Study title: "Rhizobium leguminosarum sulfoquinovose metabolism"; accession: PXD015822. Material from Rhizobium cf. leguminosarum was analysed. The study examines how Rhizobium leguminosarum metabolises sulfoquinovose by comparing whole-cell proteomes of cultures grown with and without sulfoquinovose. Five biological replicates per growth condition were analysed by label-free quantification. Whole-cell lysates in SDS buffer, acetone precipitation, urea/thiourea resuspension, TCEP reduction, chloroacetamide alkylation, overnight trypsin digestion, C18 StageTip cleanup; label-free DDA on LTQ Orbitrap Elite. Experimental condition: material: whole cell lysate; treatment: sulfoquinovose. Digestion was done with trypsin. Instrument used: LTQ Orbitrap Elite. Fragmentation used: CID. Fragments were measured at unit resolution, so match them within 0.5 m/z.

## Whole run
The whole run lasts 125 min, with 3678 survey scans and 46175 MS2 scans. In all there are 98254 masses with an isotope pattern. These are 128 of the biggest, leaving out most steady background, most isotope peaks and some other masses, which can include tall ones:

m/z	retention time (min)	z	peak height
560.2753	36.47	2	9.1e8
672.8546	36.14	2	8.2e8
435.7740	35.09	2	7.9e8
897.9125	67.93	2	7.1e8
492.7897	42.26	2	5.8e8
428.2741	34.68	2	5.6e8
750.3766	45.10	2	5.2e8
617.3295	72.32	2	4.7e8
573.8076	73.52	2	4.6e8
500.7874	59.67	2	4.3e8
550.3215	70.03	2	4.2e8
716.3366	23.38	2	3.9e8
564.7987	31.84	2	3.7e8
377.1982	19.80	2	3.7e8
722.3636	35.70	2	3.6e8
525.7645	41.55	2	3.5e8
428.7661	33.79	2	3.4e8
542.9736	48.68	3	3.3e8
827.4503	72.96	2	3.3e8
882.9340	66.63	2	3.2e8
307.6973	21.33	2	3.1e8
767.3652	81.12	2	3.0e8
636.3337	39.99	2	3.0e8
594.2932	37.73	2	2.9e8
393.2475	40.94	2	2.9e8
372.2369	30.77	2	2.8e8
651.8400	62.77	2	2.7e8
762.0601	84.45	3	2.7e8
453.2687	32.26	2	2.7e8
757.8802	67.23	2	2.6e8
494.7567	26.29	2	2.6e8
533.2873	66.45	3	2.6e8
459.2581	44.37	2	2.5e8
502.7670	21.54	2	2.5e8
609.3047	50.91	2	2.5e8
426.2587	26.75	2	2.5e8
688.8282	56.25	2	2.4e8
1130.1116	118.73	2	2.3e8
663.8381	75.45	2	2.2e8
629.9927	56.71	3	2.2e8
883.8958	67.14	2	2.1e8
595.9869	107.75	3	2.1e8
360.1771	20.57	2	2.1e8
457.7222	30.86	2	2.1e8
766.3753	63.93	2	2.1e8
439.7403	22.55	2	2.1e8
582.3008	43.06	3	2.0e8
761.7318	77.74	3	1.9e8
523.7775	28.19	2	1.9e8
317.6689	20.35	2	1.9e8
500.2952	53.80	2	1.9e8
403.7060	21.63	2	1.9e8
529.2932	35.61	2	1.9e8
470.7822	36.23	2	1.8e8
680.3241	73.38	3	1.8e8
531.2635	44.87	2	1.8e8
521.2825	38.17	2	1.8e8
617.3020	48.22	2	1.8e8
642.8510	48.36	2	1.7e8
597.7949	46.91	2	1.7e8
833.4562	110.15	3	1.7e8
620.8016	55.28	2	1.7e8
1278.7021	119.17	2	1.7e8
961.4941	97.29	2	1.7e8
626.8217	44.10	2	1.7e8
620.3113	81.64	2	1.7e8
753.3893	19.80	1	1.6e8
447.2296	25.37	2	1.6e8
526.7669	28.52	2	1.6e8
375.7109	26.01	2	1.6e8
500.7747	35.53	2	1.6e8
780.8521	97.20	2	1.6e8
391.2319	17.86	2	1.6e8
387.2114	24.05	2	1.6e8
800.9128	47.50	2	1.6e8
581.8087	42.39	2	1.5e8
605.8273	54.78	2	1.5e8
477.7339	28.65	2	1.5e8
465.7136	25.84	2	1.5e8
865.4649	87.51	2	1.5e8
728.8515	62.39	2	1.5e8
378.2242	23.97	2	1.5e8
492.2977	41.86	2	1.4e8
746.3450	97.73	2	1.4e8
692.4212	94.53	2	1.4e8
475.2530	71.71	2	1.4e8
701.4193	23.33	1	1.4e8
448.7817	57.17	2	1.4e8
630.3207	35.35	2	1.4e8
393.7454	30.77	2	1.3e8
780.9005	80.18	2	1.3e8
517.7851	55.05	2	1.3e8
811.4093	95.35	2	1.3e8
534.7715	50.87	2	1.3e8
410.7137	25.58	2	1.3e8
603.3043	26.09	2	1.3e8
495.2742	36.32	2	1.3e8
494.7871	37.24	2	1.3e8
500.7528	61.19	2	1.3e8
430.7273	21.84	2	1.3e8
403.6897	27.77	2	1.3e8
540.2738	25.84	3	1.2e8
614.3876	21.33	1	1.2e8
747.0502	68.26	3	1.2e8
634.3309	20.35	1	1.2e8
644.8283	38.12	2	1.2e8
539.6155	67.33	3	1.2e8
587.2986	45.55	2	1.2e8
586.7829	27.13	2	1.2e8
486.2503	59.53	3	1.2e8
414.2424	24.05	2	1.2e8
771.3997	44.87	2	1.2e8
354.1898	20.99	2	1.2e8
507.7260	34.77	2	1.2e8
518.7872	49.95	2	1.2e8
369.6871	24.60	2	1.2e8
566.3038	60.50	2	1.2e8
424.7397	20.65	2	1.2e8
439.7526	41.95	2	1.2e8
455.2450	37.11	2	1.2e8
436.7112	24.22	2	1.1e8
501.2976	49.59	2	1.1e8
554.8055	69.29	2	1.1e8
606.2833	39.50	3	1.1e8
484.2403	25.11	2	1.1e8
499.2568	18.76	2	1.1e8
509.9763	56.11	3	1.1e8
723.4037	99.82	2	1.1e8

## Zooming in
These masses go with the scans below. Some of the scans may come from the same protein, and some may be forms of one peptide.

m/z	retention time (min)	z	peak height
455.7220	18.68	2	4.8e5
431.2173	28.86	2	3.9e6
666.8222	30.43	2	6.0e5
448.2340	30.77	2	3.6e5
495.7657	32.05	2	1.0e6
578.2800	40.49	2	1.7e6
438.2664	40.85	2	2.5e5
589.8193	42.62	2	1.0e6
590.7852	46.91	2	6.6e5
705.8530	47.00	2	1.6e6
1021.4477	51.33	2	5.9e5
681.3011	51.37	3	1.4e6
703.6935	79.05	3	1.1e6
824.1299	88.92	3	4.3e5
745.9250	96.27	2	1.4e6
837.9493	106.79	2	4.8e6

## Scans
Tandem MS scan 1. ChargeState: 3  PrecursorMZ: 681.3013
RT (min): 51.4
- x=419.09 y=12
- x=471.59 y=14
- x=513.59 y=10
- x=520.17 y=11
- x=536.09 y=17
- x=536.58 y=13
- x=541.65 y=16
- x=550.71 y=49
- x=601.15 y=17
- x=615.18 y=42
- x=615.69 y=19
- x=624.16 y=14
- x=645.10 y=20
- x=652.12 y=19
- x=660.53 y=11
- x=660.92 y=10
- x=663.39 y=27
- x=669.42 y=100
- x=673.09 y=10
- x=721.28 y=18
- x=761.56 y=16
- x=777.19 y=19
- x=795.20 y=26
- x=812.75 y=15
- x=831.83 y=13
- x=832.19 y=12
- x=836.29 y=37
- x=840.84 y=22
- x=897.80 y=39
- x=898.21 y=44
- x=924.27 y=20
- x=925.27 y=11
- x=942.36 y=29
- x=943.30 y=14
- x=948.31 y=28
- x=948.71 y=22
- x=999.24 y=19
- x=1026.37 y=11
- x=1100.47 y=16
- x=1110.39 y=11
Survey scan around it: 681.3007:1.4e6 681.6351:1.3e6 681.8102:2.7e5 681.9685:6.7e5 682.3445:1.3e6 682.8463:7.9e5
Fragment annotation:
419.09 → y4
471.59 → y8++
520.17 → y5
541.65 → b11-H2O++
550.71 → b11++
615.18 → b12-H2O++
624.16 → b12++
721.28 → b8
777.19 → y7-H2O
795.20 → y7
812.75 → b15++
831.83 → b16-H2O++
836.29 → b9
840.84 → b16++
898.21 → b17++
924.27 → y8-H2O or y17++
942.36 → y8
943.30 → y8 M+1
948.31 → b18++
1026.37 → y9-NH3
1100.47 → b11
Proposed sequence: HGDLIGGADYTFDC[+57.0215]TGNTK
Probability: 99%

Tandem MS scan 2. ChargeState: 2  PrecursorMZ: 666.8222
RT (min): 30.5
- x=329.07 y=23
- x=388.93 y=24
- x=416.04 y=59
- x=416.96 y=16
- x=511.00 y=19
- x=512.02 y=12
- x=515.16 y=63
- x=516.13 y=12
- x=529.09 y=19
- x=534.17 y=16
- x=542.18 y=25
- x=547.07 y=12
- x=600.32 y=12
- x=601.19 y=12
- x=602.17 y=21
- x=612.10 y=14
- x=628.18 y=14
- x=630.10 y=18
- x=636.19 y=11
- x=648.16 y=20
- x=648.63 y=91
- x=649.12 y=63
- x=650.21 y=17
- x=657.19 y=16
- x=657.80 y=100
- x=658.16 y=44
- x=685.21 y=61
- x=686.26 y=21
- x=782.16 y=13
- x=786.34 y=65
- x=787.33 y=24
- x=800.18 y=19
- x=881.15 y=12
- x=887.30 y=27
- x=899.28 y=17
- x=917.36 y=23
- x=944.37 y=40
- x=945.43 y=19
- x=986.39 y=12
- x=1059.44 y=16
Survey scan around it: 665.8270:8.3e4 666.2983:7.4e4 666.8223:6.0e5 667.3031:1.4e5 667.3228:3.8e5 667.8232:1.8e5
Fragment annotation:
329.07 → y3
388.93 → b4
416.04 → y4
416.96 → y4 M+1
515.16 → y5
516.13 → y5 M+1
529.09 → b6-H2O
547.07 → b6
628.18 → y6
630.10 → b7-H2O
648.16 → b7
657.80 → precursor-H2O++
685.21 → y7
686.26 → y7 M+1
786.34 → y8
787.33 → y8 M+1
800.18 → b9-H2O
887.30 → y9
899.28 → b10-H2O
917.36 → b10
944.37 → y10
945.43 → y10 M+1
986.39 → b11-H2O
1059.44 → y11
Proposed sequence: TGDDGTTGLVSGPR
Probability: 99%

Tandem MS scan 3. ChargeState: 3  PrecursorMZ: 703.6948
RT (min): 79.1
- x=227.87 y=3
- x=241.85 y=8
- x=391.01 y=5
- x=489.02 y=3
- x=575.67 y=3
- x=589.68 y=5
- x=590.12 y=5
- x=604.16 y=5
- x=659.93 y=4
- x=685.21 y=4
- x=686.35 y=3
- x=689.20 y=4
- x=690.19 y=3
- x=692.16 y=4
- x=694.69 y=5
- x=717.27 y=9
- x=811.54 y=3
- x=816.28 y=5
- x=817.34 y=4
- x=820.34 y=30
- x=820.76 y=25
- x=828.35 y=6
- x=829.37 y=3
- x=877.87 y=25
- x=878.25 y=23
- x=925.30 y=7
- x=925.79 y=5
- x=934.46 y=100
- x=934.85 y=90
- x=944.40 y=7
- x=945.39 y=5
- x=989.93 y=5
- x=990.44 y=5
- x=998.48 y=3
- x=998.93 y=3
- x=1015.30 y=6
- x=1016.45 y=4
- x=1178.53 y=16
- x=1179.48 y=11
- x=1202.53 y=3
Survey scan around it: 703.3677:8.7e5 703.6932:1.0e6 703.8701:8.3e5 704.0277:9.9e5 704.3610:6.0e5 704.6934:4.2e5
Fragment annotation:
820.34 → y14++
828.35 → y7
829.37 → y7 M+1
877.87 → y15++
934.46 → y16++
998.48 → y17++
Proposed sequence: IQIDPMITHTMPLEDINK
Probability: 65%
Other contenders: IQIDPMITHTMPIEDINK, 30%
Leucine and isoleucine cannot be told apart here.

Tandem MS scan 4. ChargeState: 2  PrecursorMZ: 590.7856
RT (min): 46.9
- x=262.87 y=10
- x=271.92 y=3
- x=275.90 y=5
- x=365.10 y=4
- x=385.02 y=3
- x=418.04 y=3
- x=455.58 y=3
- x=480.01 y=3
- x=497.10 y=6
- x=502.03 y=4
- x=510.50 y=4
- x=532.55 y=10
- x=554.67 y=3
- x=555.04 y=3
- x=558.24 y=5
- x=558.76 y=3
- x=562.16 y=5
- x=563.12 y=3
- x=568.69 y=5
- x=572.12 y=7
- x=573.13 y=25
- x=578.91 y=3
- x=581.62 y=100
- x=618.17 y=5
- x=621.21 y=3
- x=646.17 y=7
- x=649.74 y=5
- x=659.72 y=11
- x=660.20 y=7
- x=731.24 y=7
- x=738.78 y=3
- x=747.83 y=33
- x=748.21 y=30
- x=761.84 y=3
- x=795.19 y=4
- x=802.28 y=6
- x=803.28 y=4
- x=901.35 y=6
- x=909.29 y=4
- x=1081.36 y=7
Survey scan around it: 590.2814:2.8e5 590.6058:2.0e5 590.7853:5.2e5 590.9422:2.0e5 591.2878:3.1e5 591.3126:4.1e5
Fragment annotation: no ion series assigned
Proposed sequence: none found

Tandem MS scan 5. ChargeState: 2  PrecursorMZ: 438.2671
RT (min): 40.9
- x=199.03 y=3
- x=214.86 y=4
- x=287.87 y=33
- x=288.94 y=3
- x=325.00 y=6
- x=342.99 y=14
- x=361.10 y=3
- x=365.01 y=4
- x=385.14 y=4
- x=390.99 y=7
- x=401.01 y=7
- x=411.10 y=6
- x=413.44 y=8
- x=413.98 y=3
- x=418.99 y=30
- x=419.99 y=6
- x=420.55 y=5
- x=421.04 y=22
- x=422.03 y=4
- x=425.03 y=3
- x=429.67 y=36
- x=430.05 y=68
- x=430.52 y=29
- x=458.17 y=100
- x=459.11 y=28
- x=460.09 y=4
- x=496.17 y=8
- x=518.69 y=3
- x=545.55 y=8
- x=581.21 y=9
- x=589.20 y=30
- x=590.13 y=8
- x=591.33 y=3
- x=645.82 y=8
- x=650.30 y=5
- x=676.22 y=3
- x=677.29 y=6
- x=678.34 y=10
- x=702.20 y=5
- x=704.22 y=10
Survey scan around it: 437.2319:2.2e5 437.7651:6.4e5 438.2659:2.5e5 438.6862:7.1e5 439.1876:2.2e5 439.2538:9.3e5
Fragment annotation: no ion series assigned
Proposed sequence: no reliable match

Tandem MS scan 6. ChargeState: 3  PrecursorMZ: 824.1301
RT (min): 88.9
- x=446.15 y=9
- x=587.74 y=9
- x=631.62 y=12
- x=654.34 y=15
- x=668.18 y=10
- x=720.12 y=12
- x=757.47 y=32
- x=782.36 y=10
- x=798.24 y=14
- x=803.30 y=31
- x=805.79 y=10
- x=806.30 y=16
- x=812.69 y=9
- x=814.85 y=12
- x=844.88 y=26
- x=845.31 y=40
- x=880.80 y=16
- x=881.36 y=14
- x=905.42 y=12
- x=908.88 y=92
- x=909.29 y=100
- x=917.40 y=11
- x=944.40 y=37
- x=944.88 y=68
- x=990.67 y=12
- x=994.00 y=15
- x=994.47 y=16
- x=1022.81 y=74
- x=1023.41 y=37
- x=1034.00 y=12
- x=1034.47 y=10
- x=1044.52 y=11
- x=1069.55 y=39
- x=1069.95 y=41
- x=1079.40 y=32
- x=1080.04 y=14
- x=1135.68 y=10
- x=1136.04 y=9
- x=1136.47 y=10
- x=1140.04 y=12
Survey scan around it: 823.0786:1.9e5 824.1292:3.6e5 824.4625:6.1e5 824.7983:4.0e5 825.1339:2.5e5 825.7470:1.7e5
Fragment annotation:
587.74 → y10++ or y16+++
631.62 → y11++
654.34 → b7
720.12 → y21+++
757.47 → y22+++
782.36 → b9
845.31 → y15++
880.80 → y16++
909.29 → y17++
917.40 → y8
944.88 → y18++
994.47 → y19++
1022.81 → y20++
1069.95 → b21++
1079.40 → y21++
1135.68 → y22++
Proposed sequence: SIIIGVAGAGQEISTRPFQLVTGR
Probability: 99%

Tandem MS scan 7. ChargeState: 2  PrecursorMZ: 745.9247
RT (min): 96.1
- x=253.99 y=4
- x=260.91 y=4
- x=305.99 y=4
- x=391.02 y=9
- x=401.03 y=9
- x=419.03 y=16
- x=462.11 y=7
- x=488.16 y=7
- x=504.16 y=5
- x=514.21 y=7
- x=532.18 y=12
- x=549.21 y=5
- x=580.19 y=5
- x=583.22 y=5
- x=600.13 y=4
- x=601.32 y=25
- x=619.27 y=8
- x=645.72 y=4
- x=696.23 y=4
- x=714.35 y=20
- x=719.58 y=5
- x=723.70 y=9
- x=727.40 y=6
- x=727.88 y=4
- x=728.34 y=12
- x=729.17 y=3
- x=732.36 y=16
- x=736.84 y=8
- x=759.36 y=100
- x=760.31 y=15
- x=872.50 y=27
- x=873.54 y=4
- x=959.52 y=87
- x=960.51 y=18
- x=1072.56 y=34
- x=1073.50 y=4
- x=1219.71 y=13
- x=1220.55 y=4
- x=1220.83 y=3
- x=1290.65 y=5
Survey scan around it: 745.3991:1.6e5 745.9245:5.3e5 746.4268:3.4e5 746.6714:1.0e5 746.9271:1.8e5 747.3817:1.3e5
Fragment annotation:
253.99 → b3-H2O
391.02 → a4
401.03 → b4-H2O
419.03 → b4
462.11 → y4
504.16 → a5
514.21 → b5-H2O
532.18 → b5 or y5-NH3
549.21 → y5
601.32 → b6-H2O
619.27 → b6
645.72 → y12++
714.35 → b7-H2O
732.36 → b7
736.84 → precursor-H2O++
759.36 → y7
760.31 → y7 M+1
872.50 → y8
873.54 → y8 M+1
959.52 → y9
960.51 → y9 M+1
1072.56 → y10
1073.50 → y10 M+1
1219.71 → y11
1220.55 → y11 M+1
1290.65 → y12
Proposed sequence: ISAFLSLPLSSIDK
Probability: 99%

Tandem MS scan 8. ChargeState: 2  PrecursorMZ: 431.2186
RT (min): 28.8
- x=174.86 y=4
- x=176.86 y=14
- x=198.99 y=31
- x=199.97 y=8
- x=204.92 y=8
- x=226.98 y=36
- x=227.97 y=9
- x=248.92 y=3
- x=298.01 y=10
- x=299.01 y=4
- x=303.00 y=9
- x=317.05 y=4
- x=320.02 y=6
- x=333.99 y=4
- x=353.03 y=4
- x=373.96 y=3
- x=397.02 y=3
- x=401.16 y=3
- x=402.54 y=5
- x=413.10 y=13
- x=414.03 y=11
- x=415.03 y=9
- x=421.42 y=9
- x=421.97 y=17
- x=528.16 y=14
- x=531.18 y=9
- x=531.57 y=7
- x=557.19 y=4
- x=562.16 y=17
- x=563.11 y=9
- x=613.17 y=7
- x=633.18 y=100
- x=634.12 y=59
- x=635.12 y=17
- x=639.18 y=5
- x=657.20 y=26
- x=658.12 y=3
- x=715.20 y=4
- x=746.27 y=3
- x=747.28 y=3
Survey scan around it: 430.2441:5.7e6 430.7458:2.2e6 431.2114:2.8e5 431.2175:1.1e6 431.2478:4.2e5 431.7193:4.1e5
Fragment annotation:
176.86 → a2
204.92 → b2
333.99 → b3
397.02 → y3-H2O
402.54 → y6++
421.97 → precursor-H2O++
528.16 → y4
639.18 → y5-H2O
657.20 → y5
658.12 → y5 M+1
715.20 → b6
Proposed sequence: GFELMHK
Probability: 85%
Other contenders: none of these, 15%

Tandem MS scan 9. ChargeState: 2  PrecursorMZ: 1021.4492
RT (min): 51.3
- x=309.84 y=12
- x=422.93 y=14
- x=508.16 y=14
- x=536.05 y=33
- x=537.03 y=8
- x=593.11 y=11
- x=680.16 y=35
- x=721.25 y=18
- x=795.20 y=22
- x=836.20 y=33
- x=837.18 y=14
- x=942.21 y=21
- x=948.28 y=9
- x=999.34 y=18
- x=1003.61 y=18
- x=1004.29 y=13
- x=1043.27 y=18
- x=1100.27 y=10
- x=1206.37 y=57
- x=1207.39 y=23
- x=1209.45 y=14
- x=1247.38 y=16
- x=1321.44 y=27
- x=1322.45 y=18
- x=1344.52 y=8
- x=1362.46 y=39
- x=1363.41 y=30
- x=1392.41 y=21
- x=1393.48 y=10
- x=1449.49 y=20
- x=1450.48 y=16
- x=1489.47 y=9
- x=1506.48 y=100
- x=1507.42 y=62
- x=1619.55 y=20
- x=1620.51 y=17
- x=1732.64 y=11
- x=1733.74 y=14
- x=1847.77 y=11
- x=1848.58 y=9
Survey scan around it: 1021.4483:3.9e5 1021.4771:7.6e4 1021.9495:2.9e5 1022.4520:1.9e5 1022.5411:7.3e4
Same neutral mass as scan 1, at another charge and at about the same time. The peaks in common include that scan's b8, b9, b11, b18++, y7 and y8.
Fragment annotation:
309.84 → b3
422.93 → b4
508.16 → a5
536.05 → b5
537.03 → b5 M+1
593.11 → b6
680.16 → y6
721.25 → b8
795.20 → y7
836.20 → b9
837.18 → b9 M+1
942.21 → y8
948.28 → b18++
999.34 → b10
1043.27 → y9
1100.27 → b11
1206.37 → y10
1207.39 → y10 M+1
1247.38 → b12
1321.44 → y11
1322.45 → y11 M+1
1344.52 → b13-H2O
1362.46 → b13
1363.41 → b13 M+1
1392.41 → y12
1393.48 → y12 M+1
1449.49 → y13
1450.48 → y13 M+1
1489.47 → y14-NH3
1506.48 → y14
1507.42 → y14 M+1
1619.55 → y15
1620.51 → y15 M+1
1732.64 → y16
1733.74 → y16 M+1
1847.77 → y17
1848.58 → y17 M+1
Proposed sequence: HGDLIGGADYTFDC[+57.0215]TGNTK
Probability: 99%

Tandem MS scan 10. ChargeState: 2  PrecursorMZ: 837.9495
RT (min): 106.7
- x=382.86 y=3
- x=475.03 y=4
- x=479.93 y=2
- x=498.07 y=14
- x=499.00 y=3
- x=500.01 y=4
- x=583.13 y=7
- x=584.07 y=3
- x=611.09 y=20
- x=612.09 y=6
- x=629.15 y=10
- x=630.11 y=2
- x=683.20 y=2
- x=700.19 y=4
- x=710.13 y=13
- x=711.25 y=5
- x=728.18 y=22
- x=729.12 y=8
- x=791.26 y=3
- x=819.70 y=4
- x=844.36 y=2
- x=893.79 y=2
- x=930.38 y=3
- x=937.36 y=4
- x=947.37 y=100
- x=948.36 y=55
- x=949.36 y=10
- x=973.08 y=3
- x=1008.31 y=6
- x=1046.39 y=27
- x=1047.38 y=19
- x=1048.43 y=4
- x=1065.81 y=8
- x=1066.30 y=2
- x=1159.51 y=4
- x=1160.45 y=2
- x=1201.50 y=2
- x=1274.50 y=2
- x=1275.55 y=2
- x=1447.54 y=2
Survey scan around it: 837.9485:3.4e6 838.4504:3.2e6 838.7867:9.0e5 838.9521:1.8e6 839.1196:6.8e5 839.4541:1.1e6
Fragment annotation:
382.86 → b4-H2O
475.03 → y4
498.07 → b5-H2O
611.09 → b6-H2O
629.15 → b6
630.11 → b6 M+1
700.19 → a7
710.13 → b7-H2O
711.25 → b7-H2O M+1
728.18 → b7
729.12 → b7 M+1
930.38 → y8-NH3
947.37 → y8
948.36 → y8 M+1
1046.39 → y9
1047.38 → y9 M+1
1159.51 → y10
1160.45 → y10 M+1
1274.50 → y11
1275.55 → y11 M+1
Proposed sequence: EVGDDIVPYLVNLTK
Probability: 90%

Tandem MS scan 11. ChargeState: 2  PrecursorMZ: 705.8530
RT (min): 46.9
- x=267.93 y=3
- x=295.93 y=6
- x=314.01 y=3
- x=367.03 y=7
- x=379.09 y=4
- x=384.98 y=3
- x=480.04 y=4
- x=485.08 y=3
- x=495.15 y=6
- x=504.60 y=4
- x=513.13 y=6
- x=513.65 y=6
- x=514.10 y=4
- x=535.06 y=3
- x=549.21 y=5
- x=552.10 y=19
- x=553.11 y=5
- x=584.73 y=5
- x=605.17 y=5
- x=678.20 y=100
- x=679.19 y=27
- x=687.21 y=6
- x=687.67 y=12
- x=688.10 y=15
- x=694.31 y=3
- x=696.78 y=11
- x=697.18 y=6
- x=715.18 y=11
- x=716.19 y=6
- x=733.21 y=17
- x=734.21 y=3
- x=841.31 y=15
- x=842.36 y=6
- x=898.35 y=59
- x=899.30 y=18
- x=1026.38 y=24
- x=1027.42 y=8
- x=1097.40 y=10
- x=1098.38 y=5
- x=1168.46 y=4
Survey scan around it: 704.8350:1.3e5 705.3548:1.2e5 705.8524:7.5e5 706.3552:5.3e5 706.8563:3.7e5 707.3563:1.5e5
Fragment annotation:
295.93 → b3-H2O
314.01 → b3
367.03 → b4-H2O
379.09 → y3
384.98 → b4
480.04 → y4
485.08 → a5
495.15 → b5-H2O
504.60 → y9-H2O++
513.13 → b5
513.65 → y9++
549.21 → y10++
552.10 → b6-H2O
584.73 → y11++
678.20 → y6
679.19 → y6 M+1
696.78 → precursor-H2O++
715.18 → b7-H2O
733.21 → b7
734.21 → b7 M+1
841.31 → y7
842.36 → y7 M+1
898.35 → y8
899.30 → y8 M+1
1026.38 → y9
1027.42 → y9 M+1
1097.40 → y10
1098.38 → y10 M+1
1168.46 → y11
Proposed sequence: ELAAQGYPTTGFR
Probability: 99%

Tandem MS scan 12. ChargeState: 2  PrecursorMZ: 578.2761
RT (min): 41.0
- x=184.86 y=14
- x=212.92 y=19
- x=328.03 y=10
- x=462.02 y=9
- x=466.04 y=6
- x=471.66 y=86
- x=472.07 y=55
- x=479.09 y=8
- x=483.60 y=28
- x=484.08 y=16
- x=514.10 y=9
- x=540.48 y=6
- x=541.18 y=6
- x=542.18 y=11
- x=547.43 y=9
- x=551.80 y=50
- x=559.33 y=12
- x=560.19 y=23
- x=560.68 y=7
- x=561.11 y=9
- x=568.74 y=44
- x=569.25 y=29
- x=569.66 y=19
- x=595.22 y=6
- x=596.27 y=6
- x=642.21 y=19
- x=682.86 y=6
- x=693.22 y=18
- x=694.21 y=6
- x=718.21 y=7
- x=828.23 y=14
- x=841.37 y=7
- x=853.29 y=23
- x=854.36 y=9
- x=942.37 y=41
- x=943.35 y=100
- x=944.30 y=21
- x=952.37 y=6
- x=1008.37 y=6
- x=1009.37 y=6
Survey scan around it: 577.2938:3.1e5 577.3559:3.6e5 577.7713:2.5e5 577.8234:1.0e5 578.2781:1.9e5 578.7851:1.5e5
Fragment annotation:
212.92 → b2
328.03 → b3
462.02 → y4-NH3
472.07 → y7++
479.09 → y4
514.10 → b4
569.25 → precursor-H2O++
642.21 → y5
828.23 → y6
943.35 → y7
944.30 → y7 M+1
952.37 → b7
Proposed sequence: IVDWYM[+15.9949]QGK
Probability: 99%

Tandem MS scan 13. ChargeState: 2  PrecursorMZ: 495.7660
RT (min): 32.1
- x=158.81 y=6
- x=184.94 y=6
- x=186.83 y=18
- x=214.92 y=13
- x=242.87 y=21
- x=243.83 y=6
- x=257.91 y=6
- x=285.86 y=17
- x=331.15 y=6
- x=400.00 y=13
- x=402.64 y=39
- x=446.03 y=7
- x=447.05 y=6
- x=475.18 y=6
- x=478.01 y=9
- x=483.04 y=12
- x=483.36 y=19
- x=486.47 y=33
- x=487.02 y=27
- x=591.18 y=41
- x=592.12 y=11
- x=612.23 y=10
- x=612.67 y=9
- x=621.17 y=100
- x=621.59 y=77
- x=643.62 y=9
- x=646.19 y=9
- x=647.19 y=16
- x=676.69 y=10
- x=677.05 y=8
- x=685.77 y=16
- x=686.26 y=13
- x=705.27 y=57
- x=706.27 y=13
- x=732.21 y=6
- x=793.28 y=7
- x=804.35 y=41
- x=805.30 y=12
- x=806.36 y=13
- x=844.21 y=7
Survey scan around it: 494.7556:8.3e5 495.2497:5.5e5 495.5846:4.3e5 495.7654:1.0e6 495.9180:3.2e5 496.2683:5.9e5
Fragment annotation:
158.81 → a2
186.83 → b2
257.91 → a3
285.86 → b3
331.15 → y3
400.00 → b4
402.64 → y7++
486.47 → precursor-H2O++
591.18 → y5
592.12 → y5 M+1
705.27 → y6
706.27 → y6 M+1
804.35 → y7
805.30 → y7 M+1
844.21 → b8
Proposed sequence: GEVNPYALK
Probability: 80%
Other contenders: none of these, 20%

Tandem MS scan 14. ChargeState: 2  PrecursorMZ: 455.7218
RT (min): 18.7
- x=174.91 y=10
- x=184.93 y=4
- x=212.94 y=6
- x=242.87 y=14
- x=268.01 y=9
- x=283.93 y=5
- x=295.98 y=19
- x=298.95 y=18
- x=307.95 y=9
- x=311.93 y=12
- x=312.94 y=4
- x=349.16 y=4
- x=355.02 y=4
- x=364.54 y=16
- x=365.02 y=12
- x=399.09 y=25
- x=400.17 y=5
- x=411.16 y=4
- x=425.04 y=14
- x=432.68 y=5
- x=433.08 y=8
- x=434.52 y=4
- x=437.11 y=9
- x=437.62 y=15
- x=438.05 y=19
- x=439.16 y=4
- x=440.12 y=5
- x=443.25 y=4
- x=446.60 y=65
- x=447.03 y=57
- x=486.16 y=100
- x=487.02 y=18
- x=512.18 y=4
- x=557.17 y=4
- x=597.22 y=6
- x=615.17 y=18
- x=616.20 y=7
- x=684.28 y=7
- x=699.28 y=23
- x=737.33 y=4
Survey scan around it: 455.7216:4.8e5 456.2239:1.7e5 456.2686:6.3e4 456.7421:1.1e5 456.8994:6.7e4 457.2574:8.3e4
Fragment annotation:
174.91 → y1
268.01 → a3
295.98 → b3
307.95 → y5++
311.93 → y2
364.54 → y6++
399.09 → y3
425.04 → b4
446.60 → precursor-H2O++
486.16 → y4
487.02 → y4 M+1
512.18 → b5
597.22 → y5-H2O
615.17 → y5
616.20 → y5 M+1
Proposed sequence: [-17.0265]-QALESSHR
Probability: 98%

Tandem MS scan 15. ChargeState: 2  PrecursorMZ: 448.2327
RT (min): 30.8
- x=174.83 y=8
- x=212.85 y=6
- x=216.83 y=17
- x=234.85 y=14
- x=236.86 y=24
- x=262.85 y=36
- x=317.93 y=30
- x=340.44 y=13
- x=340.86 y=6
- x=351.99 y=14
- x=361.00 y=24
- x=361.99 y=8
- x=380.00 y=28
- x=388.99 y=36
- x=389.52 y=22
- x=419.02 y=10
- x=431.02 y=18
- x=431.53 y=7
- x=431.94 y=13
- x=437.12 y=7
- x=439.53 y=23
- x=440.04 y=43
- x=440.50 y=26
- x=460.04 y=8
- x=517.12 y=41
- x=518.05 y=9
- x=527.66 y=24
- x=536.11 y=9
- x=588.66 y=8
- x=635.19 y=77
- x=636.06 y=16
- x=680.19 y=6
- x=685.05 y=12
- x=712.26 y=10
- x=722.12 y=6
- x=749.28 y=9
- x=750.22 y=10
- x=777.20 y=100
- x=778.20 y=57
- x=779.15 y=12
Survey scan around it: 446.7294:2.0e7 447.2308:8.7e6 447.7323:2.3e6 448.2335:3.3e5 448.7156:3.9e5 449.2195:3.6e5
Fragment annotation: no ion series assigned
Proposed sequence: none found

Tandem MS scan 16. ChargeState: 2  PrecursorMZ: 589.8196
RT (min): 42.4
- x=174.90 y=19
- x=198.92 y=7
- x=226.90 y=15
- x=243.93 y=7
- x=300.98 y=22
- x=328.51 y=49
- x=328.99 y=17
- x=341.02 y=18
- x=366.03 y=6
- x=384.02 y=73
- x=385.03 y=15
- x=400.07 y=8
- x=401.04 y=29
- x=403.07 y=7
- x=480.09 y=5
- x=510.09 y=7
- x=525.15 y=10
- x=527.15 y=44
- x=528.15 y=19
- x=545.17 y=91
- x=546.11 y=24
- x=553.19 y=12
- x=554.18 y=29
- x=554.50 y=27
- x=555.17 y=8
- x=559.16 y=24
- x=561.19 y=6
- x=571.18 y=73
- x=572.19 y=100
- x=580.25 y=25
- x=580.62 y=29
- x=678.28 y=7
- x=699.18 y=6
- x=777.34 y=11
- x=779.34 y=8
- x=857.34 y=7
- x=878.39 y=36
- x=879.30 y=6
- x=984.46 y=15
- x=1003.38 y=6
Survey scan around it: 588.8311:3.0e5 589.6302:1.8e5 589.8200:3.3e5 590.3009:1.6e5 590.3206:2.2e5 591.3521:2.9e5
Fragment annotation:
300.98 → y3
400.07 → y4
480.09 → b5
561.19 → y10++
580.62 → precursor-H2O++
699.18 → y6
779.34 → b7
878.39 → b8
879.30 → b8 M+1
984.46 → y9
Proposed sequence: GHADVLWVPGK
Probability: 90%

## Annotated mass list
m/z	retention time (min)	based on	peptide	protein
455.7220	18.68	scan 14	[-17.0265]-QALESSHR	S-(hydroxymethyl)glutathione dehydrogenase (A0A7Y2R0G8)
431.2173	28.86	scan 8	GFELMHK	S-(hydroxymethyl)glutathione dehydrogenase (A0A7Y2R0G8)
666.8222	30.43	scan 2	TGDDGTTGLVSGPR	Corrinoid adenosyltransferase (A0A1B1CCA5)
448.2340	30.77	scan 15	unassigned	-
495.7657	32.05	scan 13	GEVNPYALK (uncertain)	Arsenate reductase ArsC (A0A6N9ZNX7), if the peptide is right
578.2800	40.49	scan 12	IVDWYM[+15.9949]QGK	S-(hydroxymethyl)glutathione dehydrogenase (A0A7Y2R0G8)
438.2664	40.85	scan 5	unassigned	-
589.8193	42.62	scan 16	GHADVLWVPGK	Corrinoid adenosyltransferase (A0A1B1CCA5)
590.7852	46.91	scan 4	unassigned	-
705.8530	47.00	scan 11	ELAAQGYPTTGFR	Arsenate reductase ArsC (A0A6N9ZNX7)
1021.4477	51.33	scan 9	HGDLIGGADYTFDC[+57.0215]TGNTK	S-(hydroxymethyl)glutathione dehydrogenase (A0A7Y2R0G8)
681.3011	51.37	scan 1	HGDLIGGADYTFDC[+57.0215]TGNTK	S-(hydroxymethyl)glutathione dehydrogenase (A0A7Y2R0G8)
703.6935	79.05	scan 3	IQIDPMITHTMPLEDINK (I or L uncertain)	S-(hydroxymethyl)glutathione dehydrogenase (A0A7Y2R0G8)
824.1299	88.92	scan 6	SIIIGVAGAGQEISTRPFQLVTGR	S-(hydroxymethyl)glutathione dehydrogenase (A0A7Y2R0G8)
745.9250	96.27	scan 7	ISAFLSLPLSSIDK	Arsenate reductase ArsC (A0A6N9ZNX7)
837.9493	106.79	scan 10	EVGDDIVPYLVNLTK	S-(hydroxymethyl)glutathione dehydrogenase (A0A7Y2R0G8)

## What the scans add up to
- Scans 1, 3, 6, 8, 9, 10, 12 and 14: 7 peptides of S-(hydroxymethyl)glutathione dehydrogenase (HLI17_02070, A0A7Y2R0G8, Rhizobium laguerreae). These scans cover residues 240-254, 256-274, 278-285, 290-313 and 332-365 of its 375 residues.
- Scans 2 and 16: 2 peptides of Corrinoid adenosyltransferase (BA011_17790, A0A1B1CCA5, Rhizobium leguminosarum). These scans cover residues 11-24 and 180-190 of its 192 residues.
- Scans 7 and 11: 2 peptides of Arsenate reductase ArsC (GR206_25785, A0A6N9ZNX7, Rhizobium laguerreae). These scans cover residues 55-67 and 139-152 of its 176 residues. Scan 13 may belong here too.